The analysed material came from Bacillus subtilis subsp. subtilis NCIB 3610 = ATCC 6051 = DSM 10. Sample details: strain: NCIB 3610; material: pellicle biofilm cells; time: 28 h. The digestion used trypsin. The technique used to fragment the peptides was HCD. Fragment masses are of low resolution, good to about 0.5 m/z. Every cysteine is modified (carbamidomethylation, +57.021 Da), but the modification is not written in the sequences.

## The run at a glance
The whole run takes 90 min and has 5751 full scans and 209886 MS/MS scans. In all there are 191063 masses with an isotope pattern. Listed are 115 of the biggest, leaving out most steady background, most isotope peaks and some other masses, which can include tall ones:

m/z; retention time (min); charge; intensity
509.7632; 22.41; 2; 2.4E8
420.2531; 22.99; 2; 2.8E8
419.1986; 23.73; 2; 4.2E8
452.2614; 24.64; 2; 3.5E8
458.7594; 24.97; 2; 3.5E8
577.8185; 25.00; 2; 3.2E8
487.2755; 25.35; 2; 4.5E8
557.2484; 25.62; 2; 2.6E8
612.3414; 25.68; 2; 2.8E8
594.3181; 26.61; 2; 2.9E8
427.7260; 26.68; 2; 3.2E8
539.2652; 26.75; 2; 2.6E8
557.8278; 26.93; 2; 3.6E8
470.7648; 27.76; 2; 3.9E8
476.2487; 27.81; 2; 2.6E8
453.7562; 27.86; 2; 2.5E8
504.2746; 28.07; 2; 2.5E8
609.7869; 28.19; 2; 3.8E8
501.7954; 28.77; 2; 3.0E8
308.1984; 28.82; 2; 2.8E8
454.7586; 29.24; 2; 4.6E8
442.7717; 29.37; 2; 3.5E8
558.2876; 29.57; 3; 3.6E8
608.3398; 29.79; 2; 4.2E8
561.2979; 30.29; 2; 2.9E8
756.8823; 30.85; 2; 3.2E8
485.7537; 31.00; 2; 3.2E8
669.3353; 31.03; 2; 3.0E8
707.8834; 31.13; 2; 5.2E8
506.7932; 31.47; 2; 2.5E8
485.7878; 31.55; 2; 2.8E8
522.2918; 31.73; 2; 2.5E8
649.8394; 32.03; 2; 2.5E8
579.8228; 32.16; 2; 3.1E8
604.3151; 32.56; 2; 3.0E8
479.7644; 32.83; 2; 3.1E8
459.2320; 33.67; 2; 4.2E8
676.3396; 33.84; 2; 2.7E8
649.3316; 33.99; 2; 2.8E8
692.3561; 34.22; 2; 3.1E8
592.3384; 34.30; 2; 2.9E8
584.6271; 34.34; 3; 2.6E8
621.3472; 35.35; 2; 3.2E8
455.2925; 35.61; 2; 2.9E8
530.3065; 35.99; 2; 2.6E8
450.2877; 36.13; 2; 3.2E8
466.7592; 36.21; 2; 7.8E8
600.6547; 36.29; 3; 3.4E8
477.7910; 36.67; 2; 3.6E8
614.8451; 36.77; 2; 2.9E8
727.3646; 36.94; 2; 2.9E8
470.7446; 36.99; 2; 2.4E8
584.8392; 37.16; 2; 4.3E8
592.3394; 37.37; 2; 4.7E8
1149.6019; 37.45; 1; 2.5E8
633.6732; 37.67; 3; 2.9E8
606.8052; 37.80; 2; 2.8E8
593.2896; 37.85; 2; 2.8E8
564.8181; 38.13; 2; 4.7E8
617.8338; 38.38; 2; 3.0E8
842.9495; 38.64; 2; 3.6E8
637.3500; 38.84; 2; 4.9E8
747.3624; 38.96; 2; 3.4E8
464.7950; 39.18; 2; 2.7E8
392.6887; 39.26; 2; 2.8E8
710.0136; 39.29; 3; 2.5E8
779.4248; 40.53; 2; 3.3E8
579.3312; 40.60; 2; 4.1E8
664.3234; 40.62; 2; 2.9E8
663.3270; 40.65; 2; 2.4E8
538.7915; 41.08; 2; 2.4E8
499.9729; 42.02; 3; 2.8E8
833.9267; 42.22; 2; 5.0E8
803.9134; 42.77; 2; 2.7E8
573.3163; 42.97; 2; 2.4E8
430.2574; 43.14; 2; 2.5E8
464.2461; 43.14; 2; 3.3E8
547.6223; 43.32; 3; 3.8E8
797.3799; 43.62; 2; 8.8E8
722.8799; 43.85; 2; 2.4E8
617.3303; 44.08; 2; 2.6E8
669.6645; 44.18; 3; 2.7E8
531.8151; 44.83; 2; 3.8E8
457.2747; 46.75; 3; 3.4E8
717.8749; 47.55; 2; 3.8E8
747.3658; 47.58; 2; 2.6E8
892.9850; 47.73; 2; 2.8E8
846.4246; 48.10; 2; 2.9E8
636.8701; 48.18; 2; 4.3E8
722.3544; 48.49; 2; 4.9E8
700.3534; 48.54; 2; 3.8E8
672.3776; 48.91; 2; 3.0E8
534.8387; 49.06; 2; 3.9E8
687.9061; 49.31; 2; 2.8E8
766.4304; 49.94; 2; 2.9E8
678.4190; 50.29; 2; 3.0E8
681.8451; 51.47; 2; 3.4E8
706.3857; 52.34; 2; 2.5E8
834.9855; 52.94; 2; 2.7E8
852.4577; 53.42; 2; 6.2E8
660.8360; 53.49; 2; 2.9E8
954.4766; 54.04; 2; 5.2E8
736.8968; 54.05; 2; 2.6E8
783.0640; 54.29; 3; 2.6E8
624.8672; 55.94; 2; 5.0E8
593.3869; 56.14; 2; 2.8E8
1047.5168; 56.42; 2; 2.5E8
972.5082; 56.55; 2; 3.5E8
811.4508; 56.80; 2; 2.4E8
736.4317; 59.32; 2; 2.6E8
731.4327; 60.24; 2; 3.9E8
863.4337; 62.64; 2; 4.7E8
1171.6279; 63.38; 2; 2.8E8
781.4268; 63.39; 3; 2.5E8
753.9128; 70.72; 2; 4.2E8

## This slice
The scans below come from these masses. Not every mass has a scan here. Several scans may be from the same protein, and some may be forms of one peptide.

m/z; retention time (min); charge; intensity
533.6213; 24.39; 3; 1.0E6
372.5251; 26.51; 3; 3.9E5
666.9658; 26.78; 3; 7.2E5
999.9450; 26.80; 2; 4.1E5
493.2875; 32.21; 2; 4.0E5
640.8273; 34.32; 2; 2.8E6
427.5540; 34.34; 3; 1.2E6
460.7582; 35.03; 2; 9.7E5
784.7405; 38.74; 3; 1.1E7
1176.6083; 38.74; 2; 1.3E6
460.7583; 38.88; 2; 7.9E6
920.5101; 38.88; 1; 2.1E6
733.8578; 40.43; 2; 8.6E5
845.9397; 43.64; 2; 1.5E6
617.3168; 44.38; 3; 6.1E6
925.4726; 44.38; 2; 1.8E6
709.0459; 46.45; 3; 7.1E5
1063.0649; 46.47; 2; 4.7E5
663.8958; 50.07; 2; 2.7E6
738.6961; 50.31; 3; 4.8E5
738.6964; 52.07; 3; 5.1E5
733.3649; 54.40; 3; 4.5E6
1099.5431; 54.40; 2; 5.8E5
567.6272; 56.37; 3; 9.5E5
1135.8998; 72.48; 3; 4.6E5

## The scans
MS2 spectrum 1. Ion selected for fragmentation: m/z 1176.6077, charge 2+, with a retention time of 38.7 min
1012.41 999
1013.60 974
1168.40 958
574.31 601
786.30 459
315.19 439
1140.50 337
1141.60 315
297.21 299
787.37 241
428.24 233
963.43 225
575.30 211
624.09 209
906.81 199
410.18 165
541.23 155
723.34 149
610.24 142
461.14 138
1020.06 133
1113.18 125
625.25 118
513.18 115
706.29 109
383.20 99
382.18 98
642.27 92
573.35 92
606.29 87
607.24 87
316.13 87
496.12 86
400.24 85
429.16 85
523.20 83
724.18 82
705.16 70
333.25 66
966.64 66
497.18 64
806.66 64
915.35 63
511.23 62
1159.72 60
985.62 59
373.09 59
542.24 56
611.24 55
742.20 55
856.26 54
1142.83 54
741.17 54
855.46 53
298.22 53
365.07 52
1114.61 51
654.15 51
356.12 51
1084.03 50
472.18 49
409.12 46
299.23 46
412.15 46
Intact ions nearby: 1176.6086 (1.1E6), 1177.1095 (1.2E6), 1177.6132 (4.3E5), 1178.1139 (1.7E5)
Top candidate: EGQLLTVNEEVKPEPDLGASAR [confident, 99%]
Protein: Phenolic acid decarboxylase (bsdC, P94405)
Peak assignments: {"1012.41": "y_10", "1168.40": "prec-NH3++", "574.31": "y_6", "786.30": "y_8", "315.19": "b_3", "1140.50": "y_11", "787.37": "y_8 isotope", "428.24": "b_4", "963.43": "y_18++", "575.30": "y_6 isotope", "410.18": "b_4-H2O", "541.23": "b_5", "723.34": "b_7-H2O", "461.14": "y_5", "513.18": "a_5", "642.27": "b_6", "429.16": "b_4 isotope", "523.20": "b_5-H2O", "724.18": "b_7-H2O isotope", "333.25": "y_3", "915.35": "y_9", "542.24": "b_5 isotope", "855.46": "b_8"}

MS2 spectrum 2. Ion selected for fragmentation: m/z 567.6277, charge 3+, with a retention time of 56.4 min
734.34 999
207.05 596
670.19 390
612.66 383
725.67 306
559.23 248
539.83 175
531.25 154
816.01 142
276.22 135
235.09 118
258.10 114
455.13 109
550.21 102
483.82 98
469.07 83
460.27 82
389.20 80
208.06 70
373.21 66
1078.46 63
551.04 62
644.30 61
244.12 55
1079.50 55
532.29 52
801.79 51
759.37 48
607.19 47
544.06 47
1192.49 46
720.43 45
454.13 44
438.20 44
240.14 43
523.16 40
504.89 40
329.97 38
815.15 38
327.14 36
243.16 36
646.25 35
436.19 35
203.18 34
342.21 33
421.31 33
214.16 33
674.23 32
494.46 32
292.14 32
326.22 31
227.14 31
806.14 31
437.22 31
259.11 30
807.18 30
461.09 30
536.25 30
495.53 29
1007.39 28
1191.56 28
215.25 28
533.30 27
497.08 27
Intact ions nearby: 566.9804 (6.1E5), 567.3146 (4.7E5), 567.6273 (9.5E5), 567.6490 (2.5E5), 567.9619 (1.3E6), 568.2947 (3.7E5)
Top candidate: AYQDFREFLAALEK [confident, 99%]
Protein: Phenolic acid decarboxylase (bsdC, P94405)
Peak assignments: {"734.34": "y_12++", "207.05": "a_2", "670.19": "y_11++", "612.66": "y_10++", "531.25": "y_5", "276.22": "y_2", "235.09": "b_2", "258.10": "y_2-H2O", "460.27": "y_4", "389.20": "y_3", "644.30": "y_6", "532.29": "y_5 isotope", "607.19": "b_5-H2O"}

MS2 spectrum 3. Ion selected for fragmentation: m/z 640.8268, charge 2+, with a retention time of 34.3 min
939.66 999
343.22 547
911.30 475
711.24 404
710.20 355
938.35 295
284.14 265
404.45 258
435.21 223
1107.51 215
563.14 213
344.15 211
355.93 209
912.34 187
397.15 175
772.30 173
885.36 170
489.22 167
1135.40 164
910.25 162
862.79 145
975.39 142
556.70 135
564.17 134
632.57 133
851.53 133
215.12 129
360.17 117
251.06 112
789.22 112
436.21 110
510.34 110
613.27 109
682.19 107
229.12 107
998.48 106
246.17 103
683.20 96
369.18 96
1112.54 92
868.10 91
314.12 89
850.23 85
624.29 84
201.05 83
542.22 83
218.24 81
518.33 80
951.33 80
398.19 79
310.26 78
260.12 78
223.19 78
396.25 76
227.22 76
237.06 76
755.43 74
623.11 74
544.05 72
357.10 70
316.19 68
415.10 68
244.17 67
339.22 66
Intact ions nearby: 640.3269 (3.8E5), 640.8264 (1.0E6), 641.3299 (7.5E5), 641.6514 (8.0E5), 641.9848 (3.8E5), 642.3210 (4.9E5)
Top candidate: RYDQFPMPVK [fairly confident, 95%]
Protein: Phenolic acid decarboxylase (bsdC, P94405)
Peak assignments: {"343.22": "y_3", "710.20": "b_5", "938.35": "b_7", "435.21": "b_3", "1107.51": "y_9-NH3", "563.14": "b_4", "789.22": "b_6-H2O", "229.12": "y_2-NH3", "246.17": "y_2", "518.33": "b_8++"}

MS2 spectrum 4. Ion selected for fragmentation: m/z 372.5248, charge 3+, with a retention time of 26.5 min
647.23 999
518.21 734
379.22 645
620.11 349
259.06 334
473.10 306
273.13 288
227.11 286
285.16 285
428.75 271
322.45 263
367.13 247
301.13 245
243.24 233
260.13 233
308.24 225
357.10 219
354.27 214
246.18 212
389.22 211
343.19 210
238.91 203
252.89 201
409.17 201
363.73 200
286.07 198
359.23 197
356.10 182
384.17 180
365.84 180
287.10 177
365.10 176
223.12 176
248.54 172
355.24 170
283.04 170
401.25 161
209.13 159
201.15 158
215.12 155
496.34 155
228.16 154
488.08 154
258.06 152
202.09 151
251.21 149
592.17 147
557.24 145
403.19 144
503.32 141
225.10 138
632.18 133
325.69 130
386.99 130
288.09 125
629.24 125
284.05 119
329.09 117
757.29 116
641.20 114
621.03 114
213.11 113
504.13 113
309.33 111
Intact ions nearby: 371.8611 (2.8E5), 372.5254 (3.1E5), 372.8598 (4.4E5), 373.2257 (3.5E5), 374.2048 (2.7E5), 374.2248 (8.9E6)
Top candidate: HYGDFHVLK [fairly confident, 95%]
Protein: Glutamine transport ATP-binding protein GlnQ (glnQ, O34677)
Peak assignments: {"379.22": "b_6++", "620.11": "b_5", "473.10": "b_4", "428.75": "b_7++", "301.13": "b_2", "359.23": "y_3", "496.34": "y_4", "757.29": "b_6", "621.03": "b_5 isotope"}

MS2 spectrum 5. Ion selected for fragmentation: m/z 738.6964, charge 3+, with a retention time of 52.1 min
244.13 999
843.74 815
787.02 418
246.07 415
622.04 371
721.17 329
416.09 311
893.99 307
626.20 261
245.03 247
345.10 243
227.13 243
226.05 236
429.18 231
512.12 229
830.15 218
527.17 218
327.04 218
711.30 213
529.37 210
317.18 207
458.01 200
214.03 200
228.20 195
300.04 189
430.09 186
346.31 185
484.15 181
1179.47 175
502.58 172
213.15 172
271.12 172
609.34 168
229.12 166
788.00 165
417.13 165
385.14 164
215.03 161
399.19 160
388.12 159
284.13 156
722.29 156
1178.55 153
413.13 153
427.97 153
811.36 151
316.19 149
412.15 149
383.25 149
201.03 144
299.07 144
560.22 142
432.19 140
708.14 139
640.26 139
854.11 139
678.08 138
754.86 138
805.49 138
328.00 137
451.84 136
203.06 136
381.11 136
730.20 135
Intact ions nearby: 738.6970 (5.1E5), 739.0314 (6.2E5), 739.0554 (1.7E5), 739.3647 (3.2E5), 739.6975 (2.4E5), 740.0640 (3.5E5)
Top candidate: IAMNVIGSWPNHAMM(ox)LGMPK [tentative, 50%]; or IAMNVIGSWPNHAM(ox)MLGMPK [tentative, 45%]
Localization is not certain.
Protein: Phenolic acid decarboxylase (bsdC, P94405)
Peak assignments (best match): {"244.13": "y_2", "843.74": "y_15++", "787.02": "y_14++", "622.04": "y_11++", "227.13": "y_2-NH3", "529.37": "b_5", "413.13": "b_4-NH3", "316.19": "b_3", "412.15": "b_4-H2O or y_7++", "432.19": "y_4"}

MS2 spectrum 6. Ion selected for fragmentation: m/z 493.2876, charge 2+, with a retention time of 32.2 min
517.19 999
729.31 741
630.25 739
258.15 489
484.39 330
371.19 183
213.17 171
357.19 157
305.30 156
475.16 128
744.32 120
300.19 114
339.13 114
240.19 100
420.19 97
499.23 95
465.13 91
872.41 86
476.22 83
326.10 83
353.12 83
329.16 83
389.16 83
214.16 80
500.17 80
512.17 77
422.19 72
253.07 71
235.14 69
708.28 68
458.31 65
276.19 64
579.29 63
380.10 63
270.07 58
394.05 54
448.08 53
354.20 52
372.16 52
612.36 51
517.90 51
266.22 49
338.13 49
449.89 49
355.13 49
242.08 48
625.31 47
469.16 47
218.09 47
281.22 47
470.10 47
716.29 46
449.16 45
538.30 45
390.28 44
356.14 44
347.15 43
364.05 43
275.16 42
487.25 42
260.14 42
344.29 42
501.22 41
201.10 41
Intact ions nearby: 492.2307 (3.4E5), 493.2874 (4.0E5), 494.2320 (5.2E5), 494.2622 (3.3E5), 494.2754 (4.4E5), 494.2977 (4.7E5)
Top candidate: QINLQIEK [confident, 98%]
Protein: Glutamine transport ATP-binding protein GlnQ (glnQ, O34677)
Peak assignments: {"517.19": "y_4", "630.25": "y_5", "258.15": "y_2-H2O", "484.39": "prec-H2O++", "371.19": "y_3-H2O", "744.32": "y_6", "339.13": "b_3-NH3", "499.23": "y_4-H2O", "389.16": "y_3", "276.19": "y_2", "579.29": "b_5-H2O", "612.36": "y_5-H2O", "338.13": "b_3-H2O", "242.08": "b_2", "469.16": "b_4"}

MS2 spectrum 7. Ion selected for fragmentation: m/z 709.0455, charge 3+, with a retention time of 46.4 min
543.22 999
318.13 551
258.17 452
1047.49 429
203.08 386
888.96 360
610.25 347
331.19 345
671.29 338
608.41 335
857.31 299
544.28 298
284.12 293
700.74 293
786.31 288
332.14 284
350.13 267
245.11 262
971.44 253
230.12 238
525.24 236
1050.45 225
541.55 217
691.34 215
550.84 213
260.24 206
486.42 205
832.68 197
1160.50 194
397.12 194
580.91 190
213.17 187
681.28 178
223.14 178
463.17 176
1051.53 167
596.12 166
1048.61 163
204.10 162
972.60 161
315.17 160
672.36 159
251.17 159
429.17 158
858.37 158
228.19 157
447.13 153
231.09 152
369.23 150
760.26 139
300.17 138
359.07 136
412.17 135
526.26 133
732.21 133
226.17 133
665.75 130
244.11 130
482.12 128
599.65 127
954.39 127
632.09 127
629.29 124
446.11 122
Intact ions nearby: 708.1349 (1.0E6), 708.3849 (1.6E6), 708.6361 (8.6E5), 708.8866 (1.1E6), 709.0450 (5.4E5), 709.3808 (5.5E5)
Top candidate: YSVLSLNLGKPQTLEYDGK [fairly confident, 90%]
Protein: Uncharacterized protein YflK (yflK, O34542)
Peak assignments: {"888.96": "y_16++", "350.13": "b_3", "1050.45": "y_9", "223.14": "a_2", "463.17": "b_4", "1051.53": "y_9 isotope", "251.17": "b_2", "732.21": "y_13++", "482.12": "y_4"}

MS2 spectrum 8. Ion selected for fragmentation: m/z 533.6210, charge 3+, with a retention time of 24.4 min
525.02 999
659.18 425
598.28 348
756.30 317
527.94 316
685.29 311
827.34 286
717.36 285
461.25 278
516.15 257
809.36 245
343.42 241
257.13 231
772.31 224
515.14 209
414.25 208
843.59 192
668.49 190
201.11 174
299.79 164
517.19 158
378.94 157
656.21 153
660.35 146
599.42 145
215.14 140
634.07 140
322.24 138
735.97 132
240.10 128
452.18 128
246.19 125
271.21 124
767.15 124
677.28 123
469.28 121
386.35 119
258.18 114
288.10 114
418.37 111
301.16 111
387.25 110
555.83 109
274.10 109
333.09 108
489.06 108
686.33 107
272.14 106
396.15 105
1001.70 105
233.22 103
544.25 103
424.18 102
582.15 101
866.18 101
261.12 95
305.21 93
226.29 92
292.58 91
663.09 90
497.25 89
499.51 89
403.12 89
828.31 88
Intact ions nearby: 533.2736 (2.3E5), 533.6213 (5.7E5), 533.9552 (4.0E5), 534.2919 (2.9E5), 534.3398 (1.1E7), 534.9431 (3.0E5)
Top candidate: KGDTLSGIAASHGASVK [confident, 99%]
Protein: N-acetylmuramoyl-L-alanine amidase XlyB (xlyB, O34391)
Peak assignments: {"659.18": "b_7", "598.28": "y_6", "756.30": "y_8", "685.29": "y_7", "827.34": "y_9", "461.25": "y_5", "772.31": "b_8", "515.14": "b_5", "414.25": "y_9++", "660.35": "b_7 isotope", "735.97": "y_16++", "246.19": "y_2", "677.28": "b_15++", "333.09": "y_3", "686.33": "y_7 isotope", "828.31": "y_9 isotope"}

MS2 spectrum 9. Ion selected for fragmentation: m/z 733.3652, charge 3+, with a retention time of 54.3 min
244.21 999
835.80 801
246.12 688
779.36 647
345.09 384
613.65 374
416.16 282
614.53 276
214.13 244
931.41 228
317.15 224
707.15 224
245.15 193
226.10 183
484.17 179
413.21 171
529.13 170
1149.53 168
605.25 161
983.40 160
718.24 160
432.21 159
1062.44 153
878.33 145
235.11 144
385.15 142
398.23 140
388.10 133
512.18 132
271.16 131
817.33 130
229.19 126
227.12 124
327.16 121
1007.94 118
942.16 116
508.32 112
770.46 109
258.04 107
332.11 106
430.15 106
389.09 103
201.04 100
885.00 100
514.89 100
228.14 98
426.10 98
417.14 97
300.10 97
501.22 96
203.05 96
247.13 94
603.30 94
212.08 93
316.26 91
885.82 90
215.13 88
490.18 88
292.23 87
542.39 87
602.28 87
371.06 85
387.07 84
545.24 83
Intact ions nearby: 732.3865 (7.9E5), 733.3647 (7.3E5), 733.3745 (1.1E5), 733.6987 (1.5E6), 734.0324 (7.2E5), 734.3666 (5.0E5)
Top candidate: IAMNVIGSWPNHAMMLGMPK [confident, 99%]
Protein: Phenolic acid decarboxylase (bsdC, P94405)
Peak assignments: {"244.21": "y_2", "835.80": "y_15++", "779.36": "y_14++", "613.65": "y_11++", "707.15": "y_12++", "226.10": "y_2-H2O", "413.21": "b_4-NH3", "529.13": "b_5", "432.21": "y_4", "878.33": "y_8", "512.18": "b_5-NH3", "942.16": "y_17++", "430.15": "b_4", "885.00": "y_16++", "316.26": "b_3", "545.24": "y_5"}

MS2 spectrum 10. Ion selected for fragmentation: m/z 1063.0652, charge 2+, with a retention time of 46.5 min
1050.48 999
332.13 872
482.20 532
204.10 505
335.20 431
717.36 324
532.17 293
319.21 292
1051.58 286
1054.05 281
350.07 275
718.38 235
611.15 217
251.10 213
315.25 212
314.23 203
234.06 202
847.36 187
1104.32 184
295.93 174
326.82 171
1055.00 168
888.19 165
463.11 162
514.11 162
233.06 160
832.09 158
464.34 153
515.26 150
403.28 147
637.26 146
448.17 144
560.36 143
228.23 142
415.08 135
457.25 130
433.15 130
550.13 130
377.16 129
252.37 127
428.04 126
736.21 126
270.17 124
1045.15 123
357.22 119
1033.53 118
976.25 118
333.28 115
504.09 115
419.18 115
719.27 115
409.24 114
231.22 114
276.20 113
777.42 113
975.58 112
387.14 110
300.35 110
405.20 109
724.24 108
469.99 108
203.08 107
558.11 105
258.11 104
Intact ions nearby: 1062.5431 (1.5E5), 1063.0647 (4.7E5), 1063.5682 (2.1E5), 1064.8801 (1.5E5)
The same neutral mass as scan 7, in a different charge state and at about the same time. The peaks in common include scan 7's b_2, b_3, b_4, y_4 and y_9.
Top candidate: YSVLSLNLGKPQTLEYDGK [confident, 99%]
Protein: Uncharacterized protein YflK (yflK, O34542)
Peak assignments: {"1050.48": "y_9", "332.13": "b_3-H2O", "482.20": "y_4", "204.10": "y_2", "532.17": "b_5-H2O", "319.21": "y_3", "1051.58": "y_9 isotope", "1054.05": "prec-H2O++", "350.07": "b_3", "611.15": "y_5", "251.10": "b_2", "463.11": "b_4", "233.06": "b_2-H2O", "832.09": "y_15++", "550.13": "b_5", "777.42": "b_7", "724.24": "y_6"}

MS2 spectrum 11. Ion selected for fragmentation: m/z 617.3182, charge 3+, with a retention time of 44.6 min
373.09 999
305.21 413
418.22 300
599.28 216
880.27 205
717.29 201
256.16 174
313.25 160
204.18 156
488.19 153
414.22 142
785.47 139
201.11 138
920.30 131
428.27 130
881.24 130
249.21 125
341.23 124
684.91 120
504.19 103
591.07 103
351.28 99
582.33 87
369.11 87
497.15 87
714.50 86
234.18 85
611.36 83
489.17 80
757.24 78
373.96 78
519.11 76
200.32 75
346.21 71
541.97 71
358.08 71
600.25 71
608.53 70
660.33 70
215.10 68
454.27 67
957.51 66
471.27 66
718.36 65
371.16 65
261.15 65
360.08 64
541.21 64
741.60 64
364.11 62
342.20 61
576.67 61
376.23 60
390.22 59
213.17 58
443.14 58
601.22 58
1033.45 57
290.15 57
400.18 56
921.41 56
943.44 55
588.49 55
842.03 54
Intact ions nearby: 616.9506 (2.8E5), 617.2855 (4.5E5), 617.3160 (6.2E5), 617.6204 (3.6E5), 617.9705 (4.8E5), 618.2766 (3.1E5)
Top candidate: SPALLFNNIYGYHNAR [fairly confident, 90%]
Protein: Phenolic acid decarboxylase (bsdC, P94405)
Peak assignments: {"880.27": "y_7", "717.29": "y_6", "256.16": "b_3", "881.24": "y_7 isotope", "249.21": "y_4++", "684.91": "y_11++", "369.11": "b_4", "497.15": "y_4", "660.33": "y_5", "718.36": "y_6 isotope", "360.08": "y_3"}

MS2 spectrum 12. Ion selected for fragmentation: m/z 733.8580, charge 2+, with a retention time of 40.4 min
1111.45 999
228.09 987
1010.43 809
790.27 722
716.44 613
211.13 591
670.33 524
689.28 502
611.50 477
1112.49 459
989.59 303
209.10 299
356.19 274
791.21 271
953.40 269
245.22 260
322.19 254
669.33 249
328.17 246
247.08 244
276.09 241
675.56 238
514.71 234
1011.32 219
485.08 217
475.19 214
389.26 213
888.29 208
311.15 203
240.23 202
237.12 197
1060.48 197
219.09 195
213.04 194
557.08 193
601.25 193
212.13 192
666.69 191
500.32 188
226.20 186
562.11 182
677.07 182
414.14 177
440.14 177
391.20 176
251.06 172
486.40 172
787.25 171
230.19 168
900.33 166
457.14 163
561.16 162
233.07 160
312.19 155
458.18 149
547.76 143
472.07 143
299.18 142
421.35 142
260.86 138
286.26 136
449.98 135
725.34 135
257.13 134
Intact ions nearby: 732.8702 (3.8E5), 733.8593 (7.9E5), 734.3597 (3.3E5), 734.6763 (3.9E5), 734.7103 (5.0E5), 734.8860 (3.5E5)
Top candidate: VQQTGYTGFYFR [confident, 99%]
Protein: Uncharacterized protein YflK (yflK, O34542)
Peak assignments: {"1111.45": "y_9", "228.09": "b_2", "1010.43": "y_8", "790.27": "y_6", "211.13": "b_2-NH3", "689.28": "y_5", "1112.49": "y_9 isotope", "356.19": "b_3", "791.21": "y_6 isotope", "953.40": "y_7", "322.19": "y_2", "328.17": "a_3", "1011.32": "y_8 isotope", "485.08": "y_3", "440.14": "b_4-NH3", "457.14": "b_4"}

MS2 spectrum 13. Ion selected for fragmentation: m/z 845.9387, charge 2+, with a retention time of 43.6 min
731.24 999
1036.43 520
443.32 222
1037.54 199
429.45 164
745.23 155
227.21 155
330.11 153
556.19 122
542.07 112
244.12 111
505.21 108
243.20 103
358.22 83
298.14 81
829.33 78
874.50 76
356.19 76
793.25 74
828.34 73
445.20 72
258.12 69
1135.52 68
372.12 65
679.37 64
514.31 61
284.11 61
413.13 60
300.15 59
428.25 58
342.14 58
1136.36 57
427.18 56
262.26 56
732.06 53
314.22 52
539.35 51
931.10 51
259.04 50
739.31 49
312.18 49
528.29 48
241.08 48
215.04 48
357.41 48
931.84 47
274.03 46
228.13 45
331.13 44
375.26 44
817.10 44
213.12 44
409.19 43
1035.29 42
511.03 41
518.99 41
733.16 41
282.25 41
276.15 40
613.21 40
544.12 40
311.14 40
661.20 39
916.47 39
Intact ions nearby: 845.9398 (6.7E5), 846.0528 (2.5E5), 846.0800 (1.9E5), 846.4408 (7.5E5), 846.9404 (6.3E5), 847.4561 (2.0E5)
Top candidate: ILEEAVPAEFYANPK [confident, 99%]
Protein: Glutamine transport ATP-binding protein GlnQ (glnQ, O34677)
Peak assignments: {"1036.43": "y_9", "1037.54": "y_9 isotope", "227.21": "b_2", "556.19": "b_5", "244.12": "y_2", "358.22": "y_3", "356.19": "b_3", "1135.52": "y_10", "1136.36": "y_10 isotope", "739.31": "y_6", "528.29": "a_5"}

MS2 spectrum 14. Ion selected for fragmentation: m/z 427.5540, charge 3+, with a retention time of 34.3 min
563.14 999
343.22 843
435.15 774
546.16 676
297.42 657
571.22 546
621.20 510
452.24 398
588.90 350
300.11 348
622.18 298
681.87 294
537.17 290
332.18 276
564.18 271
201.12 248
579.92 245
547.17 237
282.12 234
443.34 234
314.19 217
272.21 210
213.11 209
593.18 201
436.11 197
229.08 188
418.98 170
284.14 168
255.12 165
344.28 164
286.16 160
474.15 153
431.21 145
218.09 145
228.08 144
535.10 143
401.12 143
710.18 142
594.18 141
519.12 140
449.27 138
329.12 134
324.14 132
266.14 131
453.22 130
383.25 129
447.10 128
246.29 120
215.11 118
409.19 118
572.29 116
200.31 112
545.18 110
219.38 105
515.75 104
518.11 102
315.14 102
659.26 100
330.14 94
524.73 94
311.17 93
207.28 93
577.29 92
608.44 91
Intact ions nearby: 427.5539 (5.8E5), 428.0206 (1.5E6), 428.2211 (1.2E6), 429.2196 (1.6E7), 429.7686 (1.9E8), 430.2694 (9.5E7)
Same neutral mass as scan 3, at another charge and at about the same time. The peaks in common include scan 3's b_3, b_5, y_2 and y_3.
Top candidate: RYDQFPMPVK [confident, 99%]
Protein: Phenolic acid decarboxylase (bsdC, P94405)
Peak assignments: {"563.14": "b_4 or y_9++", "343.22": "y_3", "435.15": "b_3", "546.16": "b_4-NH3", "571.22": "y_5", "547.17": "b_4-NH3 isotope", "436.11": "b_3 isotope", "286.16": "y_5++", "474.15": "y_4", "710.18": "b_5", "246.29": "y_2", "572.29": "y_5 isotope"}

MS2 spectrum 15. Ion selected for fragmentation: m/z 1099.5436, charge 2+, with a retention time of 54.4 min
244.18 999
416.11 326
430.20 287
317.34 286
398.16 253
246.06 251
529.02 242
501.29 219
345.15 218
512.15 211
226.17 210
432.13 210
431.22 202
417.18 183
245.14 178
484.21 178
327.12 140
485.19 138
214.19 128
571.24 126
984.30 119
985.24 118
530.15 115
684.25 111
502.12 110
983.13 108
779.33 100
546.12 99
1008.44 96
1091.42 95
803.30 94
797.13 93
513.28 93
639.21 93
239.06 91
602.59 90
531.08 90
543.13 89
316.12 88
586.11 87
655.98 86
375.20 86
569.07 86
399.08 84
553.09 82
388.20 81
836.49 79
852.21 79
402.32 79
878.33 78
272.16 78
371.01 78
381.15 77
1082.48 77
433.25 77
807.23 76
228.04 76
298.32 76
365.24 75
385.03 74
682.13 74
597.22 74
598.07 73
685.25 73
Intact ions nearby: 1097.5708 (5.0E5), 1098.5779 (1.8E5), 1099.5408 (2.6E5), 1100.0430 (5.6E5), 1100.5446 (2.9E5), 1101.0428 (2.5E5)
Same neutral mass as scan 9, at another charge and at about the same time. Recurring here: scan 9's b_3, b_4, b_5, y_2, y_4 and y_8.
Top candidate: IAMNVIGSWPNHAMMLGMPK [fairly confident, 90%]
Protein: Phenolic acid decarboxylase (bsdC, P94405)
Peak assignments: {"244.18": "y_2", "430.20": "b_4", "529.02": "b_5", "501.29": "a_5", "512.15": "b_5-NH3", "226.17": "y_2-H2O", "432.13": "y_4", "530.15": "b_5 isotope", "513.28": "b_5-NH3 isotope", "316.12": "b_3", "375.20": "y_3", "402.32": "a_4", "878.33": "y_8", "433.25": "y_4 isotope", "807.23": "y_7", "682.13": "b_7-NH3"}

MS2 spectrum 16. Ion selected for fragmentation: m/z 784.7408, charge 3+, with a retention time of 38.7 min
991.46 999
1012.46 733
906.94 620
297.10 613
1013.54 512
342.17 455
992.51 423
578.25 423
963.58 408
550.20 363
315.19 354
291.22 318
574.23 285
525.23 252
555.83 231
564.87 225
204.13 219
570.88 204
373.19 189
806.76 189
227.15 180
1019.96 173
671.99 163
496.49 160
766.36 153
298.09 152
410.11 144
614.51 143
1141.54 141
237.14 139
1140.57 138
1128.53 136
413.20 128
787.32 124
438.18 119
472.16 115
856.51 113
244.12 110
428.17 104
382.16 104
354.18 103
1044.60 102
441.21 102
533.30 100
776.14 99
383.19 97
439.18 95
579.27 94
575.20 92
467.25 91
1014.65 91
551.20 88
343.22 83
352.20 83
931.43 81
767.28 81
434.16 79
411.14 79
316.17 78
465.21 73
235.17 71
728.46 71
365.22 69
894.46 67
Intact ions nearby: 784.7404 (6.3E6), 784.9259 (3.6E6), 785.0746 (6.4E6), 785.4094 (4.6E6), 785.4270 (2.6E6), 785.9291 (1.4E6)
Same neutral mass as scan 1, at another charge and at about the same time. Shared peaks include scan 1's b_3, b_4, y_6, y_10 and y_11.
Top candidate: EGQLLTVNEEVKPEPDLGASAR [fairly confident, 90%]
Protein: Phenolic acid decarboxylase (bsdC, P94405)
Peak assignments: {"1012.46": "y_10", "906.94": "y_17++", "297.10": "b_3-H2O", "1013.54": "y_10 isotope", "315.19": "b_3", "574.23": "y_6", "570.88": "y_11++", "806.76": "y_15++", "1019.96": "y_19++", "410.11": "b_4-H2O", "1140.57": "y_11", "428.17": "b_4", "575.20": "y_6 isotope"}

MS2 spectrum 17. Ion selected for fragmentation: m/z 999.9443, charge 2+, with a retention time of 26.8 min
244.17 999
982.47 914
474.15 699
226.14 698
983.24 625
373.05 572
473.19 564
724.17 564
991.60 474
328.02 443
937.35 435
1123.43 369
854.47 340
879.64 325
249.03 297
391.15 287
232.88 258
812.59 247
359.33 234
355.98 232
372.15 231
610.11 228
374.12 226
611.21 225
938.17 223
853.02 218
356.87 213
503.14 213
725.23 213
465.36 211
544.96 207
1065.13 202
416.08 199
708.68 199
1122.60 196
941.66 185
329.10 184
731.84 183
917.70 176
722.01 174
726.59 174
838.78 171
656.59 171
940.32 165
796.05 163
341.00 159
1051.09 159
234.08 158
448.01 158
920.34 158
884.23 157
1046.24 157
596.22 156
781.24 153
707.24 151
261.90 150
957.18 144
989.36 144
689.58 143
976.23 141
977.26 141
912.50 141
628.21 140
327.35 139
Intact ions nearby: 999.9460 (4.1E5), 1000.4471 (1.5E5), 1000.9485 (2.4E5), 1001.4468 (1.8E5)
Top candidate: ENFEGDGQADLVNHGGPDK [confident, 99%]
Protein: Uncharacterized protein YflK (yflK, O34542)
Peak assignments: {"244.17": "b_2", "226.14": "b_2-H2O", "373.05": "b_3-H2O", "473.19": "y_5", "724.17": "y_7", "391.15": "b_3", "359.33": "y_3", "610.11": "y_6", "503.14": "b_4-NH3", "725.23": "y_7 isotope", "416.08": "y_4", "1122.60": "y_11", "707.24": "y_7-NH3"}

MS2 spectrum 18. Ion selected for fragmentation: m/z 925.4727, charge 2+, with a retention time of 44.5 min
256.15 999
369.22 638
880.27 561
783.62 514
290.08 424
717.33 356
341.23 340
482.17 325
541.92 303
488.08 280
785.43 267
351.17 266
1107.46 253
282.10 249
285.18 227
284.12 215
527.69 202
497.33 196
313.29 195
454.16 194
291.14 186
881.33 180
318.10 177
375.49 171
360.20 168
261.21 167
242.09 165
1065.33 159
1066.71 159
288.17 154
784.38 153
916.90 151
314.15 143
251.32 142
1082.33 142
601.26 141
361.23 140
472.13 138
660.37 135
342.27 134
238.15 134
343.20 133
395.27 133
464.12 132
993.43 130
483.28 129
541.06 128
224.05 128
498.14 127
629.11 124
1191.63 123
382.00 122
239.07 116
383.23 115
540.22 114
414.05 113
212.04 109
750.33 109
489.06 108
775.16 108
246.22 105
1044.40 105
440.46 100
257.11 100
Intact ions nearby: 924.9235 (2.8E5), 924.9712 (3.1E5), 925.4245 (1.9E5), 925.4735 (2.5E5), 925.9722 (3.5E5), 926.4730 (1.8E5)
Same neutral mass as scan 11, at another charge and at about the same time. The peaks in common include that scan's b_3, b_4, y_3, y_5, y_6 and y_7.
Top candidate: SPALLFNNIYGYHNAR [confident, 99%]
Protein: Phenolic acid decarboxylase (bsdC, P94405)
Peak assignments: {"256.15": "b_3", "369.22": "b_4", "880.27": "y_7", "717.33": "y_6", "341.23": "a_4", "482.17": "b_5", "351.17": "b_4-H2O", "1107.46": "y_9", "497.33": "y_4 or y_8++", "881.33": "y_7 isotope", "360.20": "y_3", "660.37": "y_5", "238.15": "b_3-H2O", "993.43": "y_8", "483.28": "b_5 isotope", "246.22": "y_2"}

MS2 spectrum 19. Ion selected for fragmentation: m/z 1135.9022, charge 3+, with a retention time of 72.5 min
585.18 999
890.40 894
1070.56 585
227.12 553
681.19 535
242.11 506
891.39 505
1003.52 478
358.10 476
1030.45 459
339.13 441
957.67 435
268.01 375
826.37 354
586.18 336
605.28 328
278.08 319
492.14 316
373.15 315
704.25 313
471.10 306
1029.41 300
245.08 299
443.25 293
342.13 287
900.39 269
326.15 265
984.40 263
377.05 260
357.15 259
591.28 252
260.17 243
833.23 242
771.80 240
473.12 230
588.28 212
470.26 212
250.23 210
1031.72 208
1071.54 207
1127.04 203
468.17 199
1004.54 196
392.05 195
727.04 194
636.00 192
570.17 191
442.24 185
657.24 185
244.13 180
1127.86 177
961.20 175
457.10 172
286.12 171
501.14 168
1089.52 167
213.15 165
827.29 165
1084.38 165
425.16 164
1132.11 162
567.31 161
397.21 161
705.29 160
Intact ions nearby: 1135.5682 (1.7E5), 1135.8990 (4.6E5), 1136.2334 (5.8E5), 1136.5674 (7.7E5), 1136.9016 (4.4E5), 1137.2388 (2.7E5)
Top candidate: GLAMKPEVMLFDEPTSALDPEMIGEVLDVMK [confident, 99%]
Protein: Glutamine transport ATP-binding protein GlnQ (glnQ, O34677)
Peak assignments: {"890.40": "y_8", "1070.56": "b_10", "242.11": "b_3", "891.39": "y_8 isotope", "1003.52": "y_9", "826.37": "b_8", "605.28": "y_5", "278.08": "y_2", "492.14": "y_4", "373.15": "b_4", "704.25": "y_6", "900.39": "b_17-H2O++", "377.05": "y_3", "588.28": "y_5-NH3", "1071.54": "b_10 isotope", "1004.54": "y_9 isotope", "501.14": "b_5", "827.29": "b_8 isotope", "705.29": "y_6 isotope"}

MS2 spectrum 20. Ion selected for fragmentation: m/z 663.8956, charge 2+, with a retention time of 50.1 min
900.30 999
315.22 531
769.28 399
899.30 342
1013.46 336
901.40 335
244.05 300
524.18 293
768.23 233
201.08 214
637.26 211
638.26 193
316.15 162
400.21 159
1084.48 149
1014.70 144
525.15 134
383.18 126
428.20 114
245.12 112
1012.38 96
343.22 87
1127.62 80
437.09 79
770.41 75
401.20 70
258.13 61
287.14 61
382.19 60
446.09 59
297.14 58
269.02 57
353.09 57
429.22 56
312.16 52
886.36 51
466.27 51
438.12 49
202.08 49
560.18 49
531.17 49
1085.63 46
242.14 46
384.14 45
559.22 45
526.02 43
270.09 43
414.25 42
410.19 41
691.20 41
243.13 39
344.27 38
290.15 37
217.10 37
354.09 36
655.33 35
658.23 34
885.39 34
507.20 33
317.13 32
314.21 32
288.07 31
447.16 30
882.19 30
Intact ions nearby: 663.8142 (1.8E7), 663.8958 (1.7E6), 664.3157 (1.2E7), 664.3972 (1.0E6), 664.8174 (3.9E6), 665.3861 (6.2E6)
Top candidate: TVLQNIMLAPVK [fairly confident, 85%]; or anything else [doubtful, 15%]
Protein: Glutamine transport ATP-binding protein GlnQ (glnQ, O34677)
Peak assignments: {"1013.46": "y_9", "201.08": "b_2", "343.22": "y_3", "658.23": "y_6", "314.21": "b_3"}

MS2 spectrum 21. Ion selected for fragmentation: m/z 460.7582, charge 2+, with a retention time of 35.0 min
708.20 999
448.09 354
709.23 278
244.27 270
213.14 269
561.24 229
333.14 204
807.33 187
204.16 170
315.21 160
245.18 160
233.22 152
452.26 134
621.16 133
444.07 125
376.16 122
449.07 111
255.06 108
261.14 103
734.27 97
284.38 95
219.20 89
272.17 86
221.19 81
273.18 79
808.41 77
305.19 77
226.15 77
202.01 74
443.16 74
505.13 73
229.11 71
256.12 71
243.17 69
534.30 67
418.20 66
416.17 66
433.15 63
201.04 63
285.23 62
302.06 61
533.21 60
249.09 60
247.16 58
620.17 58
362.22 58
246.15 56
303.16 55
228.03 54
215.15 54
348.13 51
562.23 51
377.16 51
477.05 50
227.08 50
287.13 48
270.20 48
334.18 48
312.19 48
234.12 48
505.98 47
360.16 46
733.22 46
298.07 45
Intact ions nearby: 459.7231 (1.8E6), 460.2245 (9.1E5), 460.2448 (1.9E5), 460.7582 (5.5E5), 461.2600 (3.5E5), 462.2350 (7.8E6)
Top candidate: IVFIDEGK [tentative, 50%]; or IVFLDEGK [tentative, 50%]
The sequence fits with Ile and with Leu.
Protein: Glutamine transport ATP-binding protein GlnQ (glnQ, O34677)
Peak assignments (best match): {"708.20": "y_6", "448.09": "y_4", "709.23": "y_6 isotope", "213.14": "b_2", "561.24": "y_5", "333.14": "y_3", "807.33": "y_7", "204.16": "y_2", "315.21": "y_3-H2O", "449.07": "y_4 isotope", "808.41": "y_7 isotope", "562.23": "y_5 isotope", "360.16": "b_3"}

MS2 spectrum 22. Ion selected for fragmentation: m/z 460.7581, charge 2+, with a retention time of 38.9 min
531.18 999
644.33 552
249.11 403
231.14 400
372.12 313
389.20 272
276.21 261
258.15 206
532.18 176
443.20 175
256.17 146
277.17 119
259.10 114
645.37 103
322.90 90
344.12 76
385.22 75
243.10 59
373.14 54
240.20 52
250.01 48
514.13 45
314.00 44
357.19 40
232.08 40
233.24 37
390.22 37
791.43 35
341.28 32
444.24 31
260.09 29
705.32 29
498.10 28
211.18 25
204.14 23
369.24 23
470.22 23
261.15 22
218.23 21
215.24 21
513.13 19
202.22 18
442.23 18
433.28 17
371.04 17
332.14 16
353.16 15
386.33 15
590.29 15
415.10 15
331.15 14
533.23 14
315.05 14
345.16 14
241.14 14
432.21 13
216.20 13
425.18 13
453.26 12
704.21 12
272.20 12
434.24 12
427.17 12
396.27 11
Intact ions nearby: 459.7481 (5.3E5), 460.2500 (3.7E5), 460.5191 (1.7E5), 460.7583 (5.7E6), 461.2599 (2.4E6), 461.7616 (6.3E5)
Against scan 2, the neutral mass is about 780.36 Da lighter. Shared peaks include scan 2's y_2, y_3, y_5 and y_6.
Top candidate: EFLAALEK [confident, 99%]
Protein: Phenolic acid decarboxylase (bsdC, P94405)
Peak assignments: {"531.18": "y_5", "644.33": "y_6", "249.11": "a_2", "372.12": "b_3-H2O", "389.20": "y_3", "276.21": "y_2", "258.15": "y_2-H2O", "443.20": "b_4-H2O or y_4-NH3", "322.90": "y_6++", "373.14": "b_3-H2O isotope", "791.43": "y_7"}

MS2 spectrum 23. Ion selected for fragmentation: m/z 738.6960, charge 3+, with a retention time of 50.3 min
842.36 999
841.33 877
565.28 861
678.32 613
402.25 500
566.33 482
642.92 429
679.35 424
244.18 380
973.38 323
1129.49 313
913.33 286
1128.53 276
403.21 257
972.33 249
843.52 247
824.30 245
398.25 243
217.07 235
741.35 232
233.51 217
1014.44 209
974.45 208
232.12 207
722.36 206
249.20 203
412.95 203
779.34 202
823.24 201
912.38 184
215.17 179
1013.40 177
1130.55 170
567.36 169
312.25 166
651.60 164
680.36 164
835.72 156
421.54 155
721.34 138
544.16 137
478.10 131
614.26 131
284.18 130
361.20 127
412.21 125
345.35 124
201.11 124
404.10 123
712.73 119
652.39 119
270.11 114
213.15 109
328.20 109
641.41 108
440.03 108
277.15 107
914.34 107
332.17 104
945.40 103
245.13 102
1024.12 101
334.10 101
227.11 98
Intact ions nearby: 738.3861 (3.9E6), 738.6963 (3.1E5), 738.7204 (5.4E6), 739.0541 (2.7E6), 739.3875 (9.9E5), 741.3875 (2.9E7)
Top candidate: IAMNVIGSWPNHAMM(ox)LGMPK [doubtful, 30%]; or IAMNVIGSWPNHAM(ox)MLGMPK [doubtful, 30%]; or IAM(ox)NVIGSWPNHAMMLGMPK [doubtful, 15%]; or IAMNVIGSWPNHAMMLGM(ox)PK [doubtful, 10%]
Localization is not certain.
Protein: Phenolic acid decarboxylase (bsdC, P94405)
Peak assignments (best match): {"244.18": "y_2", "972.33": "b_9", "1014.44": "y_9-NH3", "823.24": "y_7", "1013.40": "y_9-H2O", "835.72": "b_15++", "412.21": "b_4-H2O or y_7++", "227.11": "y_2-NH3"}

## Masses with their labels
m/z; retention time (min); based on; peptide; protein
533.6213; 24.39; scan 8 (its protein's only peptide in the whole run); KGDTLSGIAASHGASVK; xlyB (rests on one peptide)
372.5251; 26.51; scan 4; HYGDFHVLK; glnQ
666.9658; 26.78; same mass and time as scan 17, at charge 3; ENFEGDGQADLVNHGGPDK; yflK
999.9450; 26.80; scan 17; ENFEGDGQADLVNHGGPDK; yflK
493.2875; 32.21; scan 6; QINLQIEK; glnQ
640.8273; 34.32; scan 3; RYDQFPMPVK; bsdC
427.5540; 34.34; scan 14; RYDQFPMPVK; bsdC
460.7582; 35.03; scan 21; IVFIDEGK (I or L uncertain); glnQ
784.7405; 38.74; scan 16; EGQLLTVNEEVKPEPDLGASAR; bsdC
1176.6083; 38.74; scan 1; EGQLLTVNEEVKPEPDLGASAR; bsdC
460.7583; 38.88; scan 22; EFLAALEK; bsdC
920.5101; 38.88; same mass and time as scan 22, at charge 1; EFLAALEK; bsdC
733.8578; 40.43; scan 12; VQQTGYTGFYFR; yflK
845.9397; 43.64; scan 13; ILEEAVPAEFYANPK; glnQ
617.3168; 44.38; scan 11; SPALLFNNIYGYHNAR; bsdC
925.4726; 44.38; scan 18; SPALLFNNIYGYHNAR; bsdC
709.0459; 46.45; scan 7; YSVLSLNLGKPQTLEYDGK; yflK
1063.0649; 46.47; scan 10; YSVLSLNLGKPQTLEYDGK; yflK
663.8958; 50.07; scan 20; TVLQNIMLAPVK; glnQ
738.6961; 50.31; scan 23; IAMNVIGSWPNHAMM(ox)LGMPK (site uncertain); bsdC
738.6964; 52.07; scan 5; IAMNVIGSWPNHAMM(ox)LGMPK (site uncertain); bsdC
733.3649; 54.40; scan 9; IAMNVIGSWPNHAMMLGMPK; bsdC
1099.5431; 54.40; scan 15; IAMNVIGSWPNHAMMLGMPK; bsdC
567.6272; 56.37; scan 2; AYQDFREFLAALEK; bsdC
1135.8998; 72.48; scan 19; GLAMKPEVMLFDEPTSALDPEMIGEVLDVMK; glnQ

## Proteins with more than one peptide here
- Scans 1, 2, 3, 5, 9, 11, 14, 15, 16, 18, 22 and 23: 6 peptides of Phenolic acid decarboxylase (bsdC, P94405). These scans cover residues 2-37, 46-81 and 95-104 of its 473 residues.
- Scans 4, 6, 13, 19, 20 and 21: 6 peptides of Glutamine transport ATP-binding protein GlnQ (glnQ, O34677). These scans cover residues 10-26, 93-104, 150-180 and 206-228 of its 242 residues.
- Scans 7, 10, 12 and 17: 3 peptides of Uncharacterized protein YflK (yflK, O34542). These scans cover residues 6-24, 44-62 and 140-151 of its 221 residues.